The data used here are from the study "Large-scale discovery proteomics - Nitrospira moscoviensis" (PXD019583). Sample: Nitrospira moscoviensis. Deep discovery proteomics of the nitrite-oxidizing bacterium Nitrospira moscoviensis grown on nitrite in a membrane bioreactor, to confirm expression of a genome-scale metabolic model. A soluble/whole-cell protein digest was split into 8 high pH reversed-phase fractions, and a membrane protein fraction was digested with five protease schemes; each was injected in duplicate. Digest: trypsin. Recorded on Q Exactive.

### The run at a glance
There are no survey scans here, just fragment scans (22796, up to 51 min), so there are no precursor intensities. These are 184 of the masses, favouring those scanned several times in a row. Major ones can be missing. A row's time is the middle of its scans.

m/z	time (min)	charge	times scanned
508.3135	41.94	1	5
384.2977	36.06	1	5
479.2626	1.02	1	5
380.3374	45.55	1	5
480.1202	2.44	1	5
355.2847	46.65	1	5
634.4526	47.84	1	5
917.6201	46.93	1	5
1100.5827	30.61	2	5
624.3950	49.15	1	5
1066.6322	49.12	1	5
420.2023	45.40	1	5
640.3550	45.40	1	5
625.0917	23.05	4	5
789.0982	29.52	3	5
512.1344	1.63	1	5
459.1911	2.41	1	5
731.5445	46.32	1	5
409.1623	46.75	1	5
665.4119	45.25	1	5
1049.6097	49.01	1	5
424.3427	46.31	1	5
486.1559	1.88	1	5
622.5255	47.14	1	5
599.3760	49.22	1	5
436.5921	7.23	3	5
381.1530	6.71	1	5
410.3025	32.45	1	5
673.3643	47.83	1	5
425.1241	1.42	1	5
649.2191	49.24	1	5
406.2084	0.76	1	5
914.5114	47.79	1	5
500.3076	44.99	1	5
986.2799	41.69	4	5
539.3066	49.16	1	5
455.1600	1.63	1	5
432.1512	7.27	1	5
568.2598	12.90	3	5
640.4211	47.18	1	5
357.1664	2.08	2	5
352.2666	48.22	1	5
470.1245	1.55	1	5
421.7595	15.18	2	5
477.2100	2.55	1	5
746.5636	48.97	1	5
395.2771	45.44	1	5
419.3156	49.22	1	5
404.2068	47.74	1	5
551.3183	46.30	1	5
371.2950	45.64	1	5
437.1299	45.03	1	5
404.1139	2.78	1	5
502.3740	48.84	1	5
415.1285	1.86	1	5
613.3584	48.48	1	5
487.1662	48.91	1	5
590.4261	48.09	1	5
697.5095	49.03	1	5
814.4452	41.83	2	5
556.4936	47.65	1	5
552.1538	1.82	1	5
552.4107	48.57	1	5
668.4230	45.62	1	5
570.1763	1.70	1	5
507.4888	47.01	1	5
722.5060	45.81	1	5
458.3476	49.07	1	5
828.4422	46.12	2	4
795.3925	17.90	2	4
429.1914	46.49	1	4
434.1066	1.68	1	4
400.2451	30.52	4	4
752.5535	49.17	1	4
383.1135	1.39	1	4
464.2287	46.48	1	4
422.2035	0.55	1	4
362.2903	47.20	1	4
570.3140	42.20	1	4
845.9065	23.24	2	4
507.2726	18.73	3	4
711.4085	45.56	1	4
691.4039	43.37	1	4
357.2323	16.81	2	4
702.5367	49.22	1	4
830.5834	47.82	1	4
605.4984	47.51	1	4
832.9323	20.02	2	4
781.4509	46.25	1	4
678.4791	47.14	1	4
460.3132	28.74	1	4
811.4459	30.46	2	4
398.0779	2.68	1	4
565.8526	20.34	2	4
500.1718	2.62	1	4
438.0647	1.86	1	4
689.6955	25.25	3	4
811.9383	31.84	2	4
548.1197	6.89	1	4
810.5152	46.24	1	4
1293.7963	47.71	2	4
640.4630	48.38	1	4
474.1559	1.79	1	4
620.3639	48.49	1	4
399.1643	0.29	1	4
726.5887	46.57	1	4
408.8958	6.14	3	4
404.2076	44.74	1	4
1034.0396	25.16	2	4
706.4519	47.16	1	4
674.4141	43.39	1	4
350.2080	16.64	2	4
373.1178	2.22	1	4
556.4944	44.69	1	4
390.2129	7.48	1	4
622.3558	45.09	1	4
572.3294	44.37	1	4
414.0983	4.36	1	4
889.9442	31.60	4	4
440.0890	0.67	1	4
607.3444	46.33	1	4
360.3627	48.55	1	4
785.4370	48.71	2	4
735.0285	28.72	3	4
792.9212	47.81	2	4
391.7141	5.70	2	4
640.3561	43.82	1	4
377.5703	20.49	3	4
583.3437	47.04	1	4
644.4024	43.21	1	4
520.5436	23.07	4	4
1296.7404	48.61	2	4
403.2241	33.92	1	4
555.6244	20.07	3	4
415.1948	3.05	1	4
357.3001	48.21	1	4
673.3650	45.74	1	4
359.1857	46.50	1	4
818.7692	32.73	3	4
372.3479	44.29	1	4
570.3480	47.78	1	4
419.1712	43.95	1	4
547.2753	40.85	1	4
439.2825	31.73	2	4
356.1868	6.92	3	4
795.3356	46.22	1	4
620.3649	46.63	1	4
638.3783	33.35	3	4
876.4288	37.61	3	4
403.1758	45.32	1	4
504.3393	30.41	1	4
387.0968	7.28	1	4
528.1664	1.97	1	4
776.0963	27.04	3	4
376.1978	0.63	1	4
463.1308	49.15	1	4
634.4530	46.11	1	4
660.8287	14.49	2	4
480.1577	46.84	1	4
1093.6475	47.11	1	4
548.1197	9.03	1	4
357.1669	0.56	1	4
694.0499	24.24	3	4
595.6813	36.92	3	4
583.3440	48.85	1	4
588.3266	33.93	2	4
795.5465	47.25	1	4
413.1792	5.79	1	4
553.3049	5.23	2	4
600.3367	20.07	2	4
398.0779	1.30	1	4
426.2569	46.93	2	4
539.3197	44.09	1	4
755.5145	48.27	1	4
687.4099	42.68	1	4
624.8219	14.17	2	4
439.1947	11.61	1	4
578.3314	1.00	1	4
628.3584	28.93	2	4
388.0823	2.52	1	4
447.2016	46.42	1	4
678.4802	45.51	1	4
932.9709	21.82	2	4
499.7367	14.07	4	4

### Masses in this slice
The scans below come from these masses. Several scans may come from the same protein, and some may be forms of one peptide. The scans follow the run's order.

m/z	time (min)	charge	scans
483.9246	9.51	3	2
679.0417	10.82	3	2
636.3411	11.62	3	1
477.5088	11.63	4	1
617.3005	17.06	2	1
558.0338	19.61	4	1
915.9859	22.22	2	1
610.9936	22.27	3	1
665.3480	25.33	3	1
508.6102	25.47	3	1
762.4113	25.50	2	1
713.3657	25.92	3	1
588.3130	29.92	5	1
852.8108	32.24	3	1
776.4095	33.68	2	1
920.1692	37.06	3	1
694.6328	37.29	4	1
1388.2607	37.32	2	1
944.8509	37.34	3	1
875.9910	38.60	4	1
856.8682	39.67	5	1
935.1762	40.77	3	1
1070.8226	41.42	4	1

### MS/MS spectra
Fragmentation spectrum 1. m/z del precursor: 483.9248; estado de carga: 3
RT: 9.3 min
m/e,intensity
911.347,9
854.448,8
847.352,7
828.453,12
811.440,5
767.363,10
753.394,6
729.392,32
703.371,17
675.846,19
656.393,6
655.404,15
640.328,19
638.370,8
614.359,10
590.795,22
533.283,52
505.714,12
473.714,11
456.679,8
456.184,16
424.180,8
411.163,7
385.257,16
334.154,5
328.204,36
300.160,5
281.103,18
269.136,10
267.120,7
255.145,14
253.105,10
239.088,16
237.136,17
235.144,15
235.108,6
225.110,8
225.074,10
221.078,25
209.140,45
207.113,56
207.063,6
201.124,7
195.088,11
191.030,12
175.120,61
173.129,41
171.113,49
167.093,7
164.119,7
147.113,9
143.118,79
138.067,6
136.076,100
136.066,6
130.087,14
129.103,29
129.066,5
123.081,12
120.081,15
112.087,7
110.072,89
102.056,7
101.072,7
Proposed peptides:
1. VAVDGHTDNRPIR (near certain)
Assigned peaks: 110.072 = H immonium | 112.087 = R-NH3 immonium | 143.118 = a2 | 171.113 = b2 | 175.120 = y1 | 328.204 = y5^2 | 385.257 = y3 | 411.163 = internal-DGHT | 533.283 = y9^2 | 590.795 = y10^2 | 638.370 = y5-NH3 | 640.328 = y11^2 | 655.404 = y5 | 675.846 = y12^2 | 854.448 = y7-NH3

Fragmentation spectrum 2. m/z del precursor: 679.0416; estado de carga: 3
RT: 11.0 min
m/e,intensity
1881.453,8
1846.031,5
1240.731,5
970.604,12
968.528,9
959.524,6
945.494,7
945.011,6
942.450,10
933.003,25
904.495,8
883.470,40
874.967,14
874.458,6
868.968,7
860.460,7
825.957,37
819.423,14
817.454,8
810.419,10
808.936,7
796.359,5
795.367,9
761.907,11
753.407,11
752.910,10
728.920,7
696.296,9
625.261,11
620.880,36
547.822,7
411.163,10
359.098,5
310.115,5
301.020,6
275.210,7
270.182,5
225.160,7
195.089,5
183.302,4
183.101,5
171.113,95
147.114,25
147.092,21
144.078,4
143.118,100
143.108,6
Compared with scan 1, the neutral mass is about 585.35 Da heavier. Recurring here: that scan's b2. Shifted by that mass, divided by the ion's charge: that scan's y3 to 970.604 (y8 here), y5 to 1240.731 (y10 here), y5^2 to 620.880 (y10^2 here), y9^2 to 825.957 (y14^2 here), y10^2 to 883.470 (y15^2 here).
Proposed peptides:
1. VAVDGHTDNRPIRSELKK (near certain)
Assigned peaks: 143.118 = a2 | 147.114 = y1 | 171.113 = b2 | 195.089 = internal-GH | 270.182 = b3 | 275.210 = y2 | 310.115 = internal-DGH | 411.163 = internal-DGHT | 620.880 = y10^2 | 728.920 = y12^2 | 795.367 = b8 | 817.454 = y14-NH3^2 | 825.957 = y14^2 | 874.458 = y15-H2O^2 | 874.967 = y15-NH3^2 | 883.470 = y15^2 | 933.003 = y16^2 | 945.011 = b17^2 | 959.524 = y17-H2O^2 | 968.528 = y17^2 | 970.604 = y8 | 1240.731 = y10

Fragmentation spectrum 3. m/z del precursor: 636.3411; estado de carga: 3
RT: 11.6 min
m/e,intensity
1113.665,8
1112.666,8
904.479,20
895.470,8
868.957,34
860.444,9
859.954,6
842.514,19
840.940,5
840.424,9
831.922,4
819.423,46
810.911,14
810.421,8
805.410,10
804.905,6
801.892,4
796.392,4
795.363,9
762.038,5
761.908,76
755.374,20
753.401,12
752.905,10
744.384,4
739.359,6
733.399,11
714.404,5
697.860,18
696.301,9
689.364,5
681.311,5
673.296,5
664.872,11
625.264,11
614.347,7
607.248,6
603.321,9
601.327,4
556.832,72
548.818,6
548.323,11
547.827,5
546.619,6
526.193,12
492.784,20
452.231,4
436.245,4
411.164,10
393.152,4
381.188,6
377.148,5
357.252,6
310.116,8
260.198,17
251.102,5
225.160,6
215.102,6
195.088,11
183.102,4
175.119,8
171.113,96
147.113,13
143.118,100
Against scan 2, this peptide measures about 128.10 Da lighter. Shared peaks include scan 2's b2, b8 and y1. Shifted by that mass, divided by the ion's charge: that scan's y8 to 842.514 (y7 here), y10^2 to 556.832 (y9^2 here), y12^2 to 664.872 (y11^2 here), y14^2 to 761.908 (y13^2 here), y15^2 to 819.423 (y14^2 here).
Proposed peptides:
1. VAVDGHTDNRPIRSELK (near certain)
Assigned peaks: 143.118 = a2 | 147.113 = y1 | 171.113 = b2 | 195.088 = internal-GH | 215.102 = internal-VD | 260.198 = y2 | 310.116 = internal-DGH | 411.164 = internal-DGHT | 546.619 = y14^3 | 547.827 = y9-H2O^2 | 548.323 = y9-NH3^2 | 556.832 = y9^2 | 603.321 = y16^3 | 614.347 = y10^2 | 664.872 = y11^2 | 733.399 = y12^2 | 752.905 = y13-H2O^2 | 753.401 = y13-NH3^2 | 761.908 = y13^2 | 795.363 = b8 | 810.421 = y14-H2O^2 | 810.911 = y14-NH3^2 | 819.423 = y14^2 | 842.514 = y7 | 859.954 = y15-H2O^2 | 860.444 = y15-NH3^2 | 868.957 = y15^2 | 895.470 = y16-H2O^2 | 904.479 = y16^2 | 1112.666 = y9 | 1113.665 = y9+i

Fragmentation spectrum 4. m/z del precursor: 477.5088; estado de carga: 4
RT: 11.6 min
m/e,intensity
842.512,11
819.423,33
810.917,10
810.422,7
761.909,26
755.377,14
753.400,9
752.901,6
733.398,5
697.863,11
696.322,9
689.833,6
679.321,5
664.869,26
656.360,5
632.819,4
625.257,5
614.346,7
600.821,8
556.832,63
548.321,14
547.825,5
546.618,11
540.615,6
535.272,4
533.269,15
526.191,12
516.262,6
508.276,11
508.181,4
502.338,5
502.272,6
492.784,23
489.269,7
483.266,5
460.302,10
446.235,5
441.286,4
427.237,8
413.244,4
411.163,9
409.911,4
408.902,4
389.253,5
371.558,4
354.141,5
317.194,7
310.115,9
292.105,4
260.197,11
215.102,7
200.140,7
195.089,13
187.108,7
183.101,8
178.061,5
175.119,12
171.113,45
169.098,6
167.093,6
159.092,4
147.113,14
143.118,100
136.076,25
Same neutral mass as scan 3, in a different charge state and at about the same time. Shared peaks include that scan's y7, y9^2, y10^2, y11^2, y12^2, y13^2, y14^2 and y14^3.
Proposed peptides:
1. VAVDGHTDNRPIRSELK (near certain)
Assigned peaks: 143.118 = a2 | 147.113 = y1 | 167.093 = internal-GH-CO | 171.113 = b2 | 187.108 = internal-VD-CO | 195.089 = internal-GH | 215.102 = internal-VD | 260.197 = y2 | 310.115 = internal-DGH | 354.141 = internal-HTD | 371.558 = y9^3 | 411.163 = internal-DGHT | 413.244 = y7-NH3^2 | 489.269 = y12^3 | 508.276 = y13^3 | 546.618 = y14^3 | 547.825 = y9-H2O^2 | 548.321 = y9-NH3^2 | 556.832 = y9^2 | 614.346 = y10^2 | 656.360 = y11-NH3^2 | 664.869 = y11^2 | 733.398 = y12^2 | 752.901 = y13-H2O^2 | 753.400 = y13-NH3^2 | 761.909 = y13^2 | 810.422 = y14-H2O^2 | 810.917 = y14-NH3^2 | 819.423 = y14^2 | 842.512 = y7

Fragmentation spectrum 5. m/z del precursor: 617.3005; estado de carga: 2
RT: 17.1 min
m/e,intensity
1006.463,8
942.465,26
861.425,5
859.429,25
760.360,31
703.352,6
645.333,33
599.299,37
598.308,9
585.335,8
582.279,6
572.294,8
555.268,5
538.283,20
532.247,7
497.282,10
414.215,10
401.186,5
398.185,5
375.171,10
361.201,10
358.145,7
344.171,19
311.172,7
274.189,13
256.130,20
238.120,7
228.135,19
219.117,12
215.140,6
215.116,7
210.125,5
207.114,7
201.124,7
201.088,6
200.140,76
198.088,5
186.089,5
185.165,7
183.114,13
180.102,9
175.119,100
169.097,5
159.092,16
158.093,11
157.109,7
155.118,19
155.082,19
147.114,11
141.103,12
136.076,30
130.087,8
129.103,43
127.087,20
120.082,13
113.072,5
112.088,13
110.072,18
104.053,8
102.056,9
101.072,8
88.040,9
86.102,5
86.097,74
Proposed peptides:
1. NIM(ox)VDLNNER (near certain)
Assigned peaks: 86.097 = L/I immonium | 88.040 = D immonium | 102.056 = E immonium | 104.053 = M immonium | 112.088 = R-NH3 immonium | 157.109 = y1-H2O | 158.093 = y1-NH3 | 175.119 = y1 | 200.140 = a2 | 210.125 = b2-H2O | 228.135 = b2 | 311.172 = b3-CH4SO | 358.145 = b3-NH3 | 375.171 = b3 | 532.247 = y4 | 645.333 = y5 | 760.360 = y6 | 859.429 = y7 | 942.465 = y8-CH4SO | 1006.463 = y8

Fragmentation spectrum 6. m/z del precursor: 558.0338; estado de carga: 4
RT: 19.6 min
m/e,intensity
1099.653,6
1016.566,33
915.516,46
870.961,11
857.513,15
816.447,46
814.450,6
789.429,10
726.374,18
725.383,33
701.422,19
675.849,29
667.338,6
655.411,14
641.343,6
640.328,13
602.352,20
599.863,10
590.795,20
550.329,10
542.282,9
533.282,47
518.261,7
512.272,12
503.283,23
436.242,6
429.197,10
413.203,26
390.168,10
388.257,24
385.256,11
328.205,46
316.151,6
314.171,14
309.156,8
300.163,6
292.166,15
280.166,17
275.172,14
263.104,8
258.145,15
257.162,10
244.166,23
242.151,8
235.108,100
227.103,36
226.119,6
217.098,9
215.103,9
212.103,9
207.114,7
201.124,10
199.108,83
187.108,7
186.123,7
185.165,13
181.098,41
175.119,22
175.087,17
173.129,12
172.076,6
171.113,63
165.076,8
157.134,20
Against scan 1, this peptide measures about 779.35 Da heavier. Recurring here: that scan's y1, y3, y5^2, y9^2, y10^2, y11^2 and y12^2.
Proposed peptides:
1. DFPEYKVAVDGHTDNRPIR (near certain)
Assigned peaks: 175.119 = y1 | 235.108 = a2 | 263.104 = b2 | 328.205 = y5^2 | 385.256 = y3 | 390.168 = internal-PEY | 436.242 = y7^2 | 518.261 = internal-PEYK | 533.282 = y9^2 | 590.795 = y10^2 | 640.328 = y11^2 | 667.338 = y12-NH3^2 | 675.849 = y12^2 | 725.383 = y13^2 | 789.429 = y14^2 | 870.961 = y15^2

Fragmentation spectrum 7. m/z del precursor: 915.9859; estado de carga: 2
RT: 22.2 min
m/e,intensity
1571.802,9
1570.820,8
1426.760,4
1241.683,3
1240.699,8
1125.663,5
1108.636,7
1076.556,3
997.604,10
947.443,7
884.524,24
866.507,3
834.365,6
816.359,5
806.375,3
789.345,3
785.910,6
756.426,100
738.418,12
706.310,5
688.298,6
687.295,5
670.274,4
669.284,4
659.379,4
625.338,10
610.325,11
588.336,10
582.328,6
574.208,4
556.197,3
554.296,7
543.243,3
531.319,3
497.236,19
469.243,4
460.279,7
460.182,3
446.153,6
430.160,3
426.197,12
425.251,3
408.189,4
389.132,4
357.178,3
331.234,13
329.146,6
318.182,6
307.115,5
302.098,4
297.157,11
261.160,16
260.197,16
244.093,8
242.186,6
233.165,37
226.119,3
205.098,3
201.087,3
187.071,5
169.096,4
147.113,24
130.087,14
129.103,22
Proposed peptides:
1. LFGSGEDQLKPAGAEALK (near certain)
Assigned peaks: 129.103 = y1-H2O | 130.087 = y1-NH3 | 147.113 = y1 | 169.096 = internal-PA | 187.071 = internal-GE | 201.087 = internal-AE | 205.098 = internal-FG | 226.119 = internal-PAG | 233.165 = a2 | 242.186 = y2-H2O | 244.093 = internal-DQ | 260.197 = y2 | 261.160 = b2 | 297.157 = internal-PAGA | 302.098 = internal-GED | 318.182 = b3 | 329.146 = internal-AGAE | 331.234 = y3 | 357.178 = internal-DQL | 389.132 = internal-SGED | 426.197 = internal-PAGAE | 430.160 = internal-GEDQ | 460.279 = y4 | 497.236 = internal-PAGAEA | 531.319 = y5 | 588.336 = y6 | 659.379 = y7 | 688.298 = b7-H2O | 706.310 = b7 | 738.418 = y8-H2O | 756.426 = y8 | 785.910 = y16^2 | 806.375 = a8 | 816.359 = b8-H2O | 834.365 = b8 | 866.507 = y9-H2O | 884.524 = y9 | 947.443 = b9 | 997.604 = y10 | 1108.636 = y11-NH3 | 1125.663 = y11 | 1240.699 = y12 | 1426.760 = y14 | 1570.820 = y16

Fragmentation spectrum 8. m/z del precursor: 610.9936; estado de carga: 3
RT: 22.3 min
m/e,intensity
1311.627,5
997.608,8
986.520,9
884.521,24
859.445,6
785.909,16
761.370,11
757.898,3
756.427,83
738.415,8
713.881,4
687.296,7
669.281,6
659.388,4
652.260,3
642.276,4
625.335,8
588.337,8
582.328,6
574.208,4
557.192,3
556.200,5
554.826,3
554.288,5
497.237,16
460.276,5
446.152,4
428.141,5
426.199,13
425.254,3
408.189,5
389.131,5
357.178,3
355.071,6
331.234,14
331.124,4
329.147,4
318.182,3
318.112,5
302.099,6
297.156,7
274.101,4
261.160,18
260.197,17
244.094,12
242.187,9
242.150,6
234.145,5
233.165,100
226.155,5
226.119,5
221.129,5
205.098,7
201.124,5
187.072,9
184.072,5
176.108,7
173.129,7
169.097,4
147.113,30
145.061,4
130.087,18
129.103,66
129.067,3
Same neutral mass as scan 7, at another charge and at about the same time. Recurring here: scan 7's y2, y3, y4, y6, y8, y9, y10 and y16^2.
Proposed peptides:
1. LFGSGEDQLKPAGAEALK (near certain)
Assigned peaks: 129.067 = internal-AG | 129.103 = y1-H2O | 130.087 = y1-NH3 | 145.061 = internal-GS | 147.113 = y1 | 169.097 = internal-PA | 187.072 = internal-GE | 205.098 = internal-FG | 226.119 = internal-PAG | 226.155 = internal-KP | 233.165 = a2 | 242.150 = internal-QL | 242.187 = y2-H2O | 244.094 = internal-DQ | 260.197 = y2 | 261.160 = b2 | 297.156 = internal-PAGA | 302.099 = internal-GED | 318.182 = b3 | 329.147 = internal-AGAE | 331.124 = internal-GSGE | 331.234 = y3 | 357.178 = internal-DQL | 389.131 = internal-SGED | 426.199 = internal-PAGAE | 460.276 = y4 | 497.237 = internal-PAGAEA | 554.826 = y11-NH3^2 | 588.337 = y6 | 713.881 = y14^2 | 738.415 = y8-H2O | 756.427 = y8 | 785.909 = y16^2 | 859.445 = y17^2 | 884.521 = y9 | 997.608 = y10

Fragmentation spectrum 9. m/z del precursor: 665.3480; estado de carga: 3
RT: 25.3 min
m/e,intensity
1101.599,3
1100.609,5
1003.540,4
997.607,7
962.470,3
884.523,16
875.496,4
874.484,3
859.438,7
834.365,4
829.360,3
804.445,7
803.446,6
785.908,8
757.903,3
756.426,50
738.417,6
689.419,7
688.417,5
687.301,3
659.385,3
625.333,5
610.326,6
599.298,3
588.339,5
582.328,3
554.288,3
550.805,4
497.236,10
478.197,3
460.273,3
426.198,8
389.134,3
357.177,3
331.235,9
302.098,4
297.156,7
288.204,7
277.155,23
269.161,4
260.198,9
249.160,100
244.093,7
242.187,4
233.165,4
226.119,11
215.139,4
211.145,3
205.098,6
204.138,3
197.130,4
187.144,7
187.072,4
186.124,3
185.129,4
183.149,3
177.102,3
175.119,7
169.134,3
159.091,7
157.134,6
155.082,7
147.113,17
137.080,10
Relative to scan 8, the neutral mass is about 163.06 Da heavier. Shared peaks include scan 8's y3, y4, y6, y8, y9, y10, y16^2 and y17^2.
Proposed peptides:
1. YLFGSGEDQLKPAGAEALK (near certain)
Assigned peaks: 147.113 = y1 | 157.134 = internal-AL-CO | 177.102 = internal-FG-CO | 185.129 = internal-AL | 187.072 = internal-GE | 205.098 = internal-FG | 226.119 = internal-PAG | 242.187 = y2-H2O | 244.093 = internal-DQ | 249.160 = a2 | 260.198 = y2 | 277.155 = b2 | 297.156 = internal-PAGA | 302.098 = internal-GED | 331.235 = y3 | 357.177 = internal-DQL | 389.134 = internal-SGED | 426.198 = internal-PAGAE | 460.273 = y4 | 497.236 = internal-PAGAEA | 588.339 = y6 | 738.417 = y8-H2O | 756.426 = y8 | 785.908 = y16^2 | 859.438 = y17^2 | 884.523 = y9 | 997.607 = y10

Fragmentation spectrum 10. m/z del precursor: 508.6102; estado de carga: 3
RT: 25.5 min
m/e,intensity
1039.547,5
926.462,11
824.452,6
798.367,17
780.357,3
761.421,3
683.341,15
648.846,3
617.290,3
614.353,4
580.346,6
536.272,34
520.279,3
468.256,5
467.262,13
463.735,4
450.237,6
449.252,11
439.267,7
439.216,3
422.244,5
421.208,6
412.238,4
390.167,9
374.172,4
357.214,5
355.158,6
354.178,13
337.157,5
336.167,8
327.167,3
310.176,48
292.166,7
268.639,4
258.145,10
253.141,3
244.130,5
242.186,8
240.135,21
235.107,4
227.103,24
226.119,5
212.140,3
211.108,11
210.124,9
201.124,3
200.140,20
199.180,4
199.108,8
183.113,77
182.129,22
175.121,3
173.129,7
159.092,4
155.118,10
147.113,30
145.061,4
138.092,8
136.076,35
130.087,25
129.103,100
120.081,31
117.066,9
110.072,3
Proposed peptides:
1. QVGSILKDFPEYK (near certain)
Assigned peaks: 117.066 = internal-GS-CO | 120.081 = F immonium | 129.103 = y1-H2O | 130.087 = y1-NH3 | 136.076 = Y immonium | 145.061 = internal-GS | 147.113 = y1 | 173.129 = internal-SI-CO | 183.113 = internal-SI-H2O | 199.108 = internal-PE-CO | 200.140 = a2 | 201.124 = internal-SI | 210.124 = b2-H2O | 211.108 = b2-NH3 | 227.103 = internal-PE | 240.135 = internal-GSI-H2O | 242.186 = internal-LK | 244.130 = internal-KD | 258.145 = internal-GSI | 268.639 = y4^2 | 292.166 = y2-H2O | 310.176 = y2 | 354.178 = b4-H2O | 355.158 = b4-NH3 | 357.214 = internal-LKD | 374.172 = internal-FPE | 390.167 = internal-PEY | 412.238 = b8-H2O^2 | 421.208 = y3-H2O | 439.216 = y3 | 463.735 = y7^2 | 467.262 = b5-H2O | 520.279 = y8^2 | 536.272 = y4 | 580.346 = b6-H2O | 648.846 = y11^2 | 683.341 = y5 | 780.357 = y6-H2O | 798.367 = y6 | 824.452 = b8-NH3 | 926.462 = y7 | 1039.547 = y8

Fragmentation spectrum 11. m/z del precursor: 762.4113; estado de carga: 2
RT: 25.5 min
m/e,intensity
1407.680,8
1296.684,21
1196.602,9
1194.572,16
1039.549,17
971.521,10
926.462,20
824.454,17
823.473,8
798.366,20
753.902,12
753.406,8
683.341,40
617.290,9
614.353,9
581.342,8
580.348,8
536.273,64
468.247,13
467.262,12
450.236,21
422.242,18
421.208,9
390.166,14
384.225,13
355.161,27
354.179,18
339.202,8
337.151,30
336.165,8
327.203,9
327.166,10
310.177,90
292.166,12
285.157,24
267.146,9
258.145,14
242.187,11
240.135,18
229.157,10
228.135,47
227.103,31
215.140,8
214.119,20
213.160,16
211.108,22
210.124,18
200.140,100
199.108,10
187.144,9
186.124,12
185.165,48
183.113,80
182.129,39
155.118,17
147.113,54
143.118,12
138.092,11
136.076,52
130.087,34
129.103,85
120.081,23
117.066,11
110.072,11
The same neutral mass as scan 10, at another charge and at about the same time. The peaks in common include scan 10's y1, y2, y4, y5, y6, y7 and y8.
Proposed peptides:
1. QVGSILKDFPEYK (near certain)
Assigned peaks: 120.081 = F immonium | 129.103 = y1-H2O | 130.087 = y1-NH3 | 136.076 = Y immonium | 147.113 = y1 | 199.108 = internal-PE-CO | 200.140 = a2 | 210.124 = b2-H2O | 211.108 = b2-NH3 | 227.103 = internal-PE | 228.135 = b2 | 240.135 = internal-GSI-H2O | 242.187 = internal-LK | 258.145 = internal-GSI | 267.146 = b3-H2O | 285.157 = b3 | 292.166 = y2-H2O | 310.177 = y2 | 354.179 = b4-H2O | 355.161 = b4-NH3 | 390.166 = internal-PEY | 421.208 = y3-H2O | 467.262 = b5-H2O | 468.247 = b5-NH3 | 536.273 = y4 | 580.348 = b6-H2O | 683.341 = y5 | 753.406 = precursor-H2O^2 | 753.902 = precursor-NH3^2 | 798.366 = y6 | 823.473 = b8-H2O | 824.454 = b8-NH3 | 926.462 = y7 | 971.521 = b9-NH3 | 1039.549 = y8 | 1296.684 = y11

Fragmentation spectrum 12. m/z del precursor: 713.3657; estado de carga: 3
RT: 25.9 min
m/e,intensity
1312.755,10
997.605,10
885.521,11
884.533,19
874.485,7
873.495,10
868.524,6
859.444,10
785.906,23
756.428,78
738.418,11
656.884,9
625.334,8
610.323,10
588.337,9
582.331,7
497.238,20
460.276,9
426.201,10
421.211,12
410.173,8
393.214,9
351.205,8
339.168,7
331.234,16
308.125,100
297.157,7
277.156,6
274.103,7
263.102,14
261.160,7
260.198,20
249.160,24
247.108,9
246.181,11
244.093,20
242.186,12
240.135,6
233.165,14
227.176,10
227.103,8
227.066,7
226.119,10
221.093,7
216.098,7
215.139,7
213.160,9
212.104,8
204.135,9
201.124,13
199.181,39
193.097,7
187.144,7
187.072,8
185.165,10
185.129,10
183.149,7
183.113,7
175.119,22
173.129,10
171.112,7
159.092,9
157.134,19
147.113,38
Compared with scan 9, this peptide measures about 144.05 Da heavier. Recurring here: scan 9's y3, y4, y6, y8, y9, y10, y16^2 and y17^2. Shifted by that mass: that scan's b2 to 421.211 (b4 here).
Proposed peptides:
1. SGYLFGSGEDQLKPAGAEALK (near certain)
Assigned peaks: 147.113 = y1 | 226.119 = internal-PAG | 242.186 = y2-H2O | 260.198 = y2 | 274.103 = internal-SGE | 297.157 = internal-PAGA | 308.125 = b3 | 331.234 = y3 | 393.214 = a4 | 421.211 = b4 | 426.201 = internal-PAGAE | 460.276 = y4 | 497.238 = internal-PAGAEA | 588.337 = y6 | 738.418 = y8-H2O | 756.428 = y8 | 785.906 = y16^2 | 859.444 = y17^2 | 884.533 = y9 | 997.605 = y10

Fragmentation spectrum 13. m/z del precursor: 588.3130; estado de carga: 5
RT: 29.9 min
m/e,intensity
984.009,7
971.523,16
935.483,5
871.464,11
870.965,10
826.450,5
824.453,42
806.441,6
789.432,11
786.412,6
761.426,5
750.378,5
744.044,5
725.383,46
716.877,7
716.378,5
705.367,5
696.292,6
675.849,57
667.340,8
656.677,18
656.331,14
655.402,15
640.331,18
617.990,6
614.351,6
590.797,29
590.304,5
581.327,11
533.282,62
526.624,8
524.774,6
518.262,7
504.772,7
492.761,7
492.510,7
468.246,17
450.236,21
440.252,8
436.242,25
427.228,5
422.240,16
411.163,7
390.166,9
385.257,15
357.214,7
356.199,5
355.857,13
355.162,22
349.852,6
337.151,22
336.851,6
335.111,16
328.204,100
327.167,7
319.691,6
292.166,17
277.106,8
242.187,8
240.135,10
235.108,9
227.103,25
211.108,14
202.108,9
Compared with scan 6, this peptide measures about 708.42 Da heavier. Shared peaks include that scan's y7^2, y9^2, y10^2, y11^2, y12^2, y13^2, y14^2 and y15^2. Moved by the same mass: scan 6's b2 to 971.523 (b9 here).
Proposed peptides:
1. (pyro)-QVGSILKDFPEYKVAVDGHTDNRPIR (near certain)
Assigned peaks: 211.108 = b2 | 227.103 = internal-PE | 240.135 = a3 | 242.187 = internal-LK | 292.166 = internal-YK | 319.691 = y5-NH3^2 | 327.167 = a4 | 328.204 = y5^2 | 336.851 = y8^3 | 337.151 = b4-H2O | 355.162 = b4 | 355.857 = y9^3 | 357.214 = internal-LKD | 385.257 = y3 | 390.166 = internal-PEY | 411.163 = internal-DGHT | 436.242 = y7^2 | 440.252 = a5 | 450.236 = b5-H2O | 468.246 = b5 | 504.772 = y8^2 | 518.262 = internal-PEYK | 524.774 = y9-NH3^2 | 526.624 = y14^3 | 533.282 = y9^2 | 581.327 = b6 | 590.304 = b11-H2O^2 | 590.797 = y10^2 | 640.331 = y11^2 | 655.402 = y5 | 667.340 = y12-NH3^2 | 675.849 = y12^2 | 705.367 = y18^3 | 716.378 = y13-H2O^2 | 716.877 = y13-NH3^2 | 725.383 = y13^2 | 786.412 = y20^3 | 789.432 = y14^2 | 806.441 = b8-H2O | 824.453 = b8 | 870.965 = y15^2 | 871.464 = y15^2+i | 935.483 = y16^2 | 971.523 = b9 | 984.009 = y17^2

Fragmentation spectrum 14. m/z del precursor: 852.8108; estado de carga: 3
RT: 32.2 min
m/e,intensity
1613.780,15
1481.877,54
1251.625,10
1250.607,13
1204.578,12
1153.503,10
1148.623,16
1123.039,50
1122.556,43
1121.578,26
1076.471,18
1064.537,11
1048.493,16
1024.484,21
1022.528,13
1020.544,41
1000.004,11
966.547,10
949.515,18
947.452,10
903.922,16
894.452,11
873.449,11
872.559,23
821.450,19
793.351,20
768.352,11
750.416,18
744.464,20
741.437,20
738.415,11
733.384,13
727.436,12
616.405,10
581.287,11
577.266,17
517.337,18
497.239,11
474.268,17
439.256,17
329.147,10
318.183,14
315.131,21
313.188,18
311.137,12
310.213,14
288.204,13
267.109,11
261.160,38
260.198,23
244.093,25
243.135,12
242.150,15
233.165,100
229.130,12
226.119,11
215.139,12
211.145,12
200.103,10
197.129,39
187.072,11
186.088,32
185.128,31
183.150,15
Relative to scan 8, the neutral mass is about 725.45 Da heavier. The peaks in common include scan 8's b2, b3 and y2. Shifted by that mass, divided by the ion's charge: that scan's y1 to 872.559 (y8 here), y8 to 1481.877 (y15 here), y16^2 to 1148.623 (y23^2 here).
Proposed peptides:
1. LFGSGEDQLKPAGAEALKQVGSILK (very likely)
Assigned peaks: 200.103 = internal-AGA | 226.119 = internal-PAG | 233.165 = a2 | 260.198 = y2 | 261.160 = b2 | 318.183 = b3 | 329.147 = internal-AGAE | 497.239 = internal-PAGAEA | 517.337 = y5 | 616.405 = y6 | 727.436 = y7-NH3 | 741.437 = y15^2 | 744.464 = y7 | 872.559 = y8 | 947.452 = b9 | 1020.544 = b20^2 | 1148.623 = y23^2 | 1481.877 = y15

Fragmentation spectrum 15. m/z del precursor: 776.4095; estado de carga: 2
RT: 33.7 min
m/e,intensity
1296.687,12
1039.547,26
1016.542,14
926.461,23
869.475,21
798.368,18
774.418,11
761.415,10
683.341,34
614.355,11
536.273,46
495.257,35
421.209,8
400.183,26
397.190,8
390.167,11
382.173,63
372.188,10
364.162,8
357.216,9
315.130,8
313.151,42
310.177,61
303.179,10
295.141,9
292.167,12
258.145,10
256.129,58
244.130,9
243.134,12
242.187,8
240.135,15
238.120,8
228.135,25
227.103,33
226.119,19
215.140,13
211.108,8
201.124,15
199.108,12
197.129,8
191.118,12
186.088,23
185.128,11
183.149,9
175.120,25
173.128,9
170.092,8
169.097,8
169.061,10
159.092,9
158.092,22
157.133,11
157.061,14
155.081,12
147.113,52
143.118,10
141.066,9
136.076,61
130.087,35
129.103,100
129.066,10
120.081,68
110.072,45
Against scan 10, the neutral mass is about 28.00 Da heavier. The peaks in common include scan 10's y1, y2, y4, y5, y6, y7 and y8.
Proposed peptides:
1. (fo)-QVGSILKDFPEYK (very likely)
Assigned peaks: 120.081 = F immonium | 129.066 = a1 | 129.103 = y1-H2O | 130.087 = y1-NH3 | 136.076 = Y immonium | 147.113 = y1 | 157.061 = b1 | 173.128 = internal-SI-CO | 199.108 = internal-PE-CO | 201.124 = internal-SI | 227.103 = internal-PE | 228.135 = a2 | 238.120 = b2-H2O | 240.135 = internal-GSI-H2O | 242.187 = internal-LK | 244.130 = internal-KD | 256.129 = b2 | 258.145 = internal-GSI | 292.167 = y2-H2O | 295.141 = b3-H2O | 310.177 = y2 | 313.151 = b3 | 357.216 = internal-LKD | 372.188 = a4 | 382.173 = b4-H2O | 390.167 = internal-PEY | 400.183 = b4 | 421.209 = y3-H2O | 495.257 = b5-H2O | 536.273 = y4 | 683.341 = y5 | 798.368 = y6 | 869.475 = b8 | 926.461 = y7 | 1016.542 = b9 | 1039.547 = y8 | 1296.687 = y11

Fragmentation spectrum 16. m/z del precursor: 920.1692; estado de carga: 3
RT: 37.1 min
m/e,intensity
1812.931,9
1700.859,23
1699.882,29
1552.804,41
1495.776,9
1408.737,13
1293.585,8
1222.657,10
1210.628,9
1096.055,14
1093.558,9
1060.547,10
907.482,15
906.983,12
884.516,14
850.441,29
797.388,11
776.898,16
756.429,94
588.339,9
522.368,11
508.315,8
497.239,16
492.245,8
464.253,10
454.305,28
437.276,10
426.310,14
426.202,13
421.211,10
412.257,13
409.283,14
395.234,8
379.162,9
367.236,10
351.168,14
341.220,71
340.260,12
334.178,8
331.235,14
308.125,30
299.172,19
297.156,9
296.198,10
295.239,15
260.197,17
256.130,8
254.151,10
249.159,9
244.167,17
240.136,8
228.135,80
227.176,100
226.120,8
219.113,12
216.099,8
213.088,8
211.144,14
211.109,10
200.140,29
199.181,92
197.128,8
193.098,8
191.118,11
Proposed peptides:
1. LLINLASGYLFGSGEDQ(-nh3)LKPAGAEALK (long shot)
Assigned peaks: 199.181 = a2 | 216.099 = internal-ASG | 226.120 = internal-PAG | 227.176 = b2 | 260.197 = y2 | 297.156 = internal-PAGA | 299.172 = internal-NLA | 308.125 = internal-SGY | 331.235 = y3 | 334.178 = internal-GYL | 340.260 = b3 | 341.220 = internal-LIN | 379.162 = internal-ASGY | 412.257 = internal-INLA | 421.211 = internal-SGYL | 426.202 = internal-PAGAE | 426.310 = a4 | 437.276 = b4-NH3 | 454.305 = b4 | 497.239 = internal-PAGAEA | 588.339 = y6 | 756.429 = y8 | 884.516 = y9 | 907.482 = y18^2 | 1700.859 = y17

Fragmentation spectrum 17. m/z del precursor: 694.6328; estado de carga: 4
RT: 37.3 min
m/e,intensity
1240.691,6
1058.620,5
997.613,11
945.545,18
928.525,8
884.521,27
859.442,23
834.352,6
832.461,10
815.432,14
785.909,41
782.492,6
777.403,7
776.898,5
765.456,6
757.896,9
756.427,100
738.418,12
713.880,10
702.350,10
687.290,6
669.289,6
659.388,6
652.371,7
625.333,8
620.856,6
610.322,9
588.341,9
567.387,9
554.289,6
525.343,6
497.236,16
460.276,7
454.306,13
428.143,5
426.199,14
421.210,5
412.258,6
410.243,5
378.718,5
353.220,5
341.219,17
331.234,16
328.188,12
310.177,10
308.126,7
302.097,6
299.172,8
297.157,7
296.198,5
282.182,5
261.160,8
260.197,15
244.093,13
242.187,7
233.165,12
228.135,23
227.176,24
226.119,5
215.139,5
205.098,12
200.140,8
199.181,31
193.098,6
Against scan 12, this peptide measures about 637.43 Da heavier. The peaks in common include that scan's y3, y4, y6, y8, y9, y10, y16^2 and y17^2. Shifted by that mass: scan 12's b3 to 945.545 (b9 here), b4 to 1058.620 (b10 here).
Proposed peptides:
1. LLINLASGYLFGSGEDQLKPAGAEALK (near certain)
Assigned peaks: 199.181 = a2 | 200.140 = internal-IN-CO | 205.098 = internal-FG | 226.119 = internal-PAG | 227.176 = b2 | 228.135 = internal-IN | 233.165 = internal-LF-CO | 242.187 = y2-H2O | 244.093 = internal-DQ | 260.197 = y2 | 261.160 = internal-LF | 297.157 = internal-PAGA | 299.172 = internal-NLA | 302.097 = internal-GED | 308.126 = internal-SGY | 331.234 = y3 | 341.219 = internal-LIN | 378.718 = y8^2 | 412.258 = internal-INLA | 421.210 = internal-SGYL | 426.199 = internal-PAGAE | 454.306 = b4 | 460.276 = y4 | 497.236 = internal-PAGAEA | 567.387 = b5 | 588.341 = y6 | 620.856 = y12^2 | 713.880 = y14^2 | 738.418 = y8-H2O | 756.427 = y8 | 765.456 = b8-NH3 | 776.898 = y16-H2O^2 | 777.403 = y16-NH3^2 | 785.909 = y16^2 | 859.442 = y17^2 | 884.521 = y9 | 928.525 = b9-NH3 | 945.545 = b9 | 997.613 = y10 | 1058.620 = b10 | 1240.691 = y12

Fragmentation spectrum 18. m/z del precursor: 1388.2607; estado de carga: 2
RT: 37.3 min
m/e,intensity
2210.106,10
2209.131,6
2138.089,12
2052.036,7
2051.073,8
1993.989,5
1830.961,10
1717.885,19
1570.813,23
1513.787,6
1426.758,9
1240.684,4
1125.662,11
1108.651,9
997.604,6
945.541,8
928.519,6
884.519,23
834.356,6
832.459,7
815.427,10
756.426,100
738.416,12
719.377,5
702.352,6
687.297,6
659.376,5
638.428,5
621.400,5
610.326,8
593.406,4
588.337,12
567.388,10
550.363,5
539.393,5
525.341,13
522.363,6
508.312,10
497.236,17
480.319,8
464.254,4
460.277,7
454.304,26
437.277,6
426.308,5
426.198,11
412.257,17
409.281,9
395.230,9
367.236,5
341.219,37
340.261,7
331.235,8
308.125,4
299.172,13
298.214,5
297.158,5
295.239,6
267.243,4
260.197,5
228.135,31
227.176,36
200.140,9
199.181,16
The same neutral mass as scan 17, in a different charge state and at about the same time. The peaks in common include that scan's y2, y3, y4, y6, y8, y9, y10 and y12.
Proposed peptides:
1. LLINLASGYLFGSGEDQLKPAGAEALK (near certain)
Assigned peaks: 199.181 = a2 | 200.140 = internal-IN-CO | 227.176 = b2 | 228.135 = internal-IN | 260.197 = y2 | 297.158 = internal-PAGA | 299.172 = internal-NLA | 308.125 = internal-SGY | 331.235 = y3 | 340.261 = b3 | 341.219 = internal-LIN | 412.257 = internal-INLA | 426.198 = internal-PAGAE | 426.308 = a4 | 437.277 = b4-NH3 | 454.304 = b4 | 460.277 = y4 | 497.236 = internal-PAGAEA | 539.393 = a5 | 550.363 = b5-NH3 | 567.388 = b5 | 588.337 = y6 | 621.400 = b6-NH3 | 638.428 = b6 | 659.376 = y7 | 738.416 = y8-H2O | 756.426 = y8 | 884.519 = y9 | 928.519 = b9-NH3 | 945.541 = b9 | 997.604 = y10 | 1108.651 = y11-NH3 | 1125.662 = y11 | 1240.684 = y12 | 1426.758 = y14 | 1513.787 = y15 | 1570.813 = y16 | 1717.885 = y17 | 1830.961 = y18 | 2051.073 = y20 | 2138.089 = y21 | 2209.131 = y22

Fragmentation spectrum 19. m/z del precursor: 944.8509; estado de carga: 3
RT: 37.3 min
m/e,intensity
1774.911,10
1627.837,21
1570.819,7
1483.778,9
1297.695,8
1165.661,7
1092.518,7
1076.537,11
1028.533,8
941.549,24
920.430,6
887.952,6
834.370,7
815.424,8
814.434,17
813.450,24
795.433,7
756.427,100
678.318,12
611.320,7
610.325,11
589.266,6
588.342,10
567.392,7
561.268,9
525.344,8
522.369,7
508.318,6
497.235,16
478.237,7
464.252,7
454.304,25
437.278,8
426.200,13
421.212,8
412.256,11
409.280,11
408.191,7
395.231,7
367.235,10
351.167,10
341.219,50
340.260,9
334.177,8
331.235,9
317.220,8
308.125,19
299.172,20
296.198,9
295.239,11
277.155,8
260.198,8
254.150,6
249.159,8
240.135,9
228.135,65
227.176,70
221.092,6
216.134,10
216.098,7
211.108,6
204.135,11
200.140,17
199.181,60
Relative to scan 18, the neutral mass is about 57.02 Da heavier. The peaks in common include that scan's b2, b3, b4, b5, y2, y3, y6 and y8. Shifted by that mass: that scan's y9 to 941.549, y12 to 1297.695, y14 to 1483.778, y15 to 1570.819, y16 to 1627.837.
Proposed peptides:
1. LLINLASGYLFGSGEDQLK(cam)PAGAEALK (toss-up)
2. LLINLASGYLFGSGEDQLKPAGAE(cam)ALK (long shot)
Localization is not certain.
Assigned peaks under the best match: 199.181 = a2 | 200.140 = internal-IN-CO | 216.098 = internal-ASG | 221.092 = internal-GY | 227.176 = b2 | 228.135 = internal-IN | 249.159 = internal-YL-CO | 260.198 = y2 | 277.155 = internal-YL | 299.172 = internal-NLA | 308.125 = internal-SGY | 331.235 = y3 | 334.177 = internal-GYL | 340.260 = b3 | 341.219 = internal-LIN | 412.256 = internal-INLA | 421.212 = internal-SGYL | 426.200 = internal-PAGAE | 437.278 = b4-NH3 | 454.304 = b4 | 497.235 = internal-PAGAEA | 567.392 = b5 | 588.342 = y6 | 756.427 = y8 | 814.434 = y16^2 | 887.952 = y17^2 | 941.549 = y9 | 1165.661 = y11-NH3 | 1297.695 = y12 | 1483.778 = y14 | 1570.819 = y15 | 1627.837 = y16 | 1774.911 = y17

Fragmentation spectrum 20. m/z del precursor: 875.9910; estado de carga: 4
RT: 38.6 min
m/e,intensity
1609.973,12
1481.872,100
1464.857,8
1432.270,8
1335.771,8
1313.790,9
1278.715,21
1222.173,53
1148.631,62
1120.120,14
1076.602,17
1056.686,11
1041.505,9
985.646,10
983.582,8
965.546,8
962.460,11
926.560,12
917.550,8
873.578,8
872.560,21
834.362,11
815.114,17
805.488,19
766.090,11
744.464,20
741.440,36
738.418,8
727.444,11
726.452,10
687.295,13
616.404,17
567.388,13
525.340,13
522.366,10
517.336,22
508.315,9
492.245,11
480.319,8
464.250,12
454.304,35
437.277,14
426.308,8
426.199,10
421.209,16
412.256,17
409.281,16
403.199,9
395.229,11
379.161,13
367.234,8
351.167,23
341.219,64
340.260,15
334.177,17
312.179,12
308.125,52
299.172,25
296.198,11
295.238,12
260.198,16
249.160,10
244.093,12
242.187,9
Relative to scan 18, this peptide measures about 725.43 Da heavier. The peaks in common include that scan's b3, b4, b5 and y2. Moved by the same mass: scan 18's y3 to 1056.686 (y10 here), y6 to 1313.790 (y13 here), y8 to 1481.872 (y15 here), y9 to 1609.973 (y16 here).
Proposed peptides:
1. LLINLASGYLFGSGEDQLKPAGAEALKQVGSILK (near certain)
Assigned peaks: 242.187 = y2-H2O | 244.093 = internal-DQ | 260.198 = y2 | 299.172 = internal-NLA | 308.125 = internal-SGY | 334.177 = internal-GYL | 340.260 = b3 | 341.219 = internal-LIN | 379.161 = internal-ASGY | 412.256 = internal-INLA | 421.209 = internal-SGYL | 426.199 = internal-PAGAE | 426.308 = a4 | 437.277 = b4-NH3 | 454.304 = b4 | 517.336 = y5 | 567.388 = b5 | 616.404 = y6 | 726.452 = y7-H2O | 727.444 = y7-NH3 | 741.440 = y15^2 | 744.464 = y7 | 766.090 = y23^3 | 805.488 = y16^2 | 815.114 = y24^3 | 872.560 = y8 | 917.550 = y18-NH3^2 | 983.582 = y19^2 | 985.646 = y9 | 1056.686 = y10 | 1076.602 = y21^2 | 1120.120 = y22^2 | 1148.631 = y23^2 | 1222.173 = y24^2 | 1278.715 = y25^2 | 1313.790 = y13 | 1432.270 = y28^2 | 1464.857 = y15-NH3 | 1481.872 = y15 | 1609.973 = y16

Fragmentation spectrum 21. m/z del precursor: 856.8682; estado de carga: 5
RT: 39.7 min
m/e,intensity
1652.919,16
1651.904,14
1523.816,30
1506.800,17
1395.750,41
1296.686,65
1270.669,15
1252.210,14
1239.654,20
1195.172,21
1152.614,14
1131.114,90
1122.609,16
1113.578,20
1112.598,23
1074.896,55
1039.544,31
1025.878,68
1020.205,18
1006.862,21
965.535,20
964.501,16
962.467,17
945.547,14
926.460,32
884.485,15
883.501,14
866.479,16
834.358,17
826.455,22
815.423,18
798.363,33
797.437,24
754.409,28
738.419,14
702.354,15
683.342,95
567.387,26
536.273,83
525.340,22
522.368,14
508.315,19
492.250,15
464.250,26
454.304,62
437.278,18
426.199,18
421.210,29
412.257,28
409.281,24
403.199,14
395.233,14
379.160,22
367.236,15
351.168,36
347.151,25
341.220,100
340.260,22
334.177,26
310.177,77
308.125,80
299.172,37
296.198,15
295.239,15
Relative to scan 20, this peptide measures about 779.37 Da heavier. Shared peaks include scan 20's b3, b4 and b5. Moved by the same mass: scan 20's y2 to 1039.544 (y8 here), y5 to 1296.686 (y11 here), y6 to 1395.750 (y12 here), y7 to 1523.816 (y13 here), y8 to 1651.904 (y14 here).
Proposed peptides:
1. LLINLASGYLFGSGEDQLKPAGAEALKQVGSILKDFPEYK (near certain)
Assigned peaks: 299.172 = internal-NLA | 308.125 = internal-SGY | 310.177 = y2 | 334.177 = internal-GYL | 340.260 = b3 | 341.220 = internal-LIN | 379.160 = internal-ASGY | 412.257 = internal-INLA | 421.210 = y3-H2O | 426.199 = internal-PAGAE | 437.278 = b4-NH3 | 454.304 = b4 | 536.273 = y4 | 567.387 = b5 | 683.342 = y5 | 754.409 = y21^3 | 798.363 = y6 | 826.455 = y14^2 | 926.460 = y7 | 945.547 = b9 | 1006.862 = y28^3 | 1025.878 = y29^3 | 1039.544 = y8 | 1074.896 = y30^3 | 1112.598 = y31^3 | 1122.609 = y21-NH3^2 | 1131.114 = y21^2 | 1152.614 = y9 | 1195.172 = y22^2 | 1239.654 = y10 | 1296.686 = y11 | 1395.750 = y12 | 1506.800 = y13-NH3 | 1523.816 = y13 | 1651.904 = y14 | 1652.919 = y14+i

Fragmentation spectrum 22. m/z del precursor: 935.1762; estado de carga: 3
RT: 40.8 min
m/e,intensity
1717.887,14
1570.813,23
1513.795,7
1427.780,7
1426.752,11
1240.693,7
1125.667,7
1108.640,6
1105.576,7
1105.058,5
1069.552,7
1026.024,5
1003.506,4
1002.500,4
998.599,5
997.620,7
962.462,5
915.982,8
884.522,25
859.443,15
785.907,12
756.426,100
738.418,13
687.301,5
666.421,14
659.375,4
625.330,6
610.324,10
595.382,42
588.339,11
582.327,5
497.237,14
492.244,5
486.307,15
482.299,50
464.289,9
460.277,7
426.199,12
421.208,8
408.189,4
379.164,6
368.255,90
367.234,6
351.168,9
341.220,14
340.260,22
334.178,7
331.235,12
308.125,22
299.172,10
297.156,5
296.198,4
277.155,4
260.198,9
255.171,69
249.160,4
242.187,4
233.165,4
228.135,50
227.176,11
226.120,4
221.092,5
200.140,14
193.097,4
Compared with scan 18, the neutral mass is about 28.00 Da heavier. Shared peaks include that scan's y8, y9, y11, y12, y14, y15, y16 and y17. Moved by the same mass: scan 18's b2 to 255.171, b3 to 368.255, b4 to 482.299, b5 to 595.382, b6 to 666.421.
Proposed peptides:
1. (fo)-LLINLASGYLFGSGEDQLKPAGAEALK (very likely)
Assigned peaks: 193.097 = internal-GY-CO | 200.140 = internal-IN-CO | 221.092 = internal-GY | 226.120 = internal-PAG | 227.176 = a2 | 228.135 = internal-IN | 242.187 = y2-H2O | 249.160 = internal-YL-CO | 255.171 = b2 | 260.198 = y2 | 277.155 = internal-YL | 297.156 = internal-PAGA | 299.172 = internal-NLA | 308.125 = internal-SGY | 331.235 = y3 | 334.178 = internal-GYL | 340.260 = a3 | 341.220 = internal-LIN | 368.255 = b3 | 379.164 = internal-ASGY | 421.208 = internal-SGYL | 426.199 = internal-PAGAE | 460.277 = y4 | 464.289 = b4-H2O | 482.299 = b4 | 497.237 = internal-PAGAEA | 588.339 = y6 | 595.382 = b5 | 659.375 = y7 | 666.421 = b6 | 738.418 = y8-H2O | 756.426 = y8 | 785.907 = y16^2 | 859.443 = y17^2 | 884.522 = y9 | 915.982 = y18^2 | 1026.024 = y20^2 | 1069.552 = y21^2 | 1105.058 = y22^2 | 1108.640 = y11-NH3 | 1125.667 = y11 | 1240.693 = y12 | 1426.752 = y14 | 1513.795 = y15 | 1570.813 = y16 | 1717.887 = y17

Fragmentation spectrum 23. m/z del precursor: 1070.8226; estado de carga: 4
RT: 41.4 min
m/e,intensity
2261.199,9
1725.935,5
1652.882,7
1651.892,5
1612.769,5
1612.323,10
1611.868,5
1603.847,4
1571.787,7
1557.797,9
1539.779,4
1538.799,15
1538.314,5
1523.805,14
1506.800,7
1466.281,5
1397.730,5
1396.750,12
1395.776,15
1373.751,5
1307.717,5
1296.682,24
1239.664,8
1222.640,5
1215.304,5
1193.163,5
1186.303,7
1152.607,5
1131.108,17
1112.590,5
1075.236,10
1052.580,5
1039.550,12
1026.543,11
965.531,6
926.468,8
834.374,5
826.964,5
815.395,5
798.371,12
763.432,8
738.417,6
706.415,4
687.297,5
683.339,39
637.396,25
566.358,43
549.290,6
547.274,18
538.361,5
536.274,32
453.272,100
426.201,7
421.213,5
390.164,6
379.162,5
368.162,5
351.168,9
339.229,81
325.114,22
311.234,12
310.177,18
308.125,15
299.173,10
The same neutral mass as scan 21, in a different charge state, but 2 min later. Recurring here: that scan's y8, y10, y11, y12, y13, y14, y21^2 and y31^3.
Proposed peptides:
1. LLINLASGYLFGSGEDQLKPAGAEALKQVGSILKDFPEYK (very likely)
Assigned peaks: 299.173 = internal-NLA | 308.125 = internal-SGY | 310.177 = y2 | 379.162 = internal-ASGY | 421.213 = y3-H2O | 426.201 = internal-PAGAE | 536.274 = y4 | 683.339 = y5 | 798.371 = y6 | 926.468 = y7 | 1039.550 = y8 | 1112.590 = y31^3 | 1131.108 = y21^2 | 1222.640 = y10-NH3 | 1239.664 = y10 | 1296.682 = y11 | 1395.776 = y12 | 1466.281 = y27^2 | 1506.800 = y13-NH3 | 1523.805 = y13 | 1538.314 = y29^2 | 1611.868 = y30^2 | 1651.892 = y14 | 1652.882 = y14+i | 2261.199 = y21

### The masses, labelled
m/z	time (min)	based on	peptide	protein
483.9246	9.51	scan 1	VAVDGHTDNRPIR	Putative Outer membrane protein, OmpA/MotB family (A0A0K2G6R5)
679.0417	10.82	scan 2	VAVDGHTDNRPIRSELKK	Putative Outer membrane protein, OmpA/MotB family (A0A0K2G6R5)
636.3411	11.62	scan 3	VAVDGHTDNRPIRSELK	Putative Outer membrane protein, OmpA/MotB family (A0A0K2G6R5)
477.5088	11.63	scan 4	VAVDGHTDNRPIRSELK	Putative Outer membrane protein, OmpA/MotB family (A0A0K2G6R5)
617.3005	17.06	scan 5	NIM(ox)VDLNNER	Putative Outer membrane protein, OmpA/MotB family (A0A0K2G6R5)
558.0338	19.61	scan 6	DFPEYKVAVDGHTDNRPIR	Putative Outer membrane protein, OmpA/MotB family (A0A0K2G6R5)
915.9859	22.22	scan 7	LFGSGEDQLKPAGAEALK	Putative Outer membrane protein, OmpA/MotB family (A0A0K2G6R5)
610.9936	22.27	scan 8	LFGSGEDQLKPAGAEALK	Putative Outer membrane protein, OmpA/MotB family (A0A0K2G6R5)
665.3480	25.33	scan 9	YLFGSGEDQLKPAGAEALK	Putative Outer membrane protein, OmpA/MotB family (A0A0K2G6R5)
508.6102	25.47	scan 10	QVGSILKDFPEYK	Putative Outer membrane protein, OmpA/MotB family (A0A0K2G6R5)
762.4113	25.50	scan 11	QVGSILKDFPEYK	Putative Outer membrane protein, OmpA/MotB family (A0A0K2G6R5)
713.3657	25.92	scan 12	SGYLFGSGEDQLKPAGAEALK	Putative Outer membrane protein, OmpA/MotB family (A0A0K2G6R5)
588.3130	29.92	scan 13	(pyro)-QVGSILKDFPEYKVAVDGHTDNRPIR	Putative Outer membrane protein, OmpA/MotB family (A0A0K2G6R5)
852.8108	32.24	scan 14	LFGSGEDQLKPAGAEALKQVGSILK	Putative Outer membrane protein, OmpA/MotB family (A0A0K2G6R5)
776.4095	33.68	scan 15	(fo)-QVGSILKDFPEYK	Putative Outer membrane protein, OmpA/MotB family (A0A0K2G6R5)
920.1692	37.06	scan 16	LLINLASGYLFGSGEDQ(-nh3)LKPAGAEALK (only a guess)	Putative Outer membrane protein, OmpA/MotB family (A0A0K2G6R5), if the peptide is right
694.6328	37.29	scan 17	LLINLASGYLFGSGEDQLKPAGAEALK	Putative Outer membrane protein, OmpA/MotB family (A0A0K2G6R5)
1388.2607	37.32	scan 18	LLINLASGYLFGSGEDQLKPAGAEALK	Putative Outer membrane protein, OmpA/MotB family (A0A0K2G6R5)
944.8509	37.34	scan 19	LLINLASGYLFGSGEDQLK(cam)PAGAEALK (uncertain)	Putative Outer membrane protein, OmpA/MotB family (A0A0K2G6R5), if the peptide is right
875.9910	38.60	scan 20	LLINLASGYLFGSGEDQLKPAGAEALKQVGSILK	Putative Outer membrane protein, OmpA/MotB family (A0A0K2G6R5)
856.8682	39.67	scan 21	LLINLASGYLFGSGEDQLKPAGAEALKQVGSILKDFPEYK	Putative Outer membrane protein, OmpA/MotB family (A0A0K2G6R5)
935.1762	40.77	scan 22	(fo)-LLINLASGYLFGSGEDQLKPAGAEALK	Putative Outer membrane protein, OmpA/MotB family (A0A0K2G6R5)
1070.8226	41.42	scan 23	LLINLASGYLFGSGEDQLKPAGAEALKQVGSILKDFPEYK	Putative Outer membrane protein, OmpA/MotB family (A0A0K2G6R5)

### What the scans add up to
- Scans 1, 2, 3, 4, 5, 6, 7, 8, 9, 10, 11, 12, 13, 14, 15, 17, 18, 20, 21, 22 and 23: 14 peptides of Putative Outer membrane protein, OmpA/MotB family (NITMOv2_0198, A0A0K2G6R5). These scans cover residues 288-355 of its 415 residues. Scans 16 and 19 may belong here too.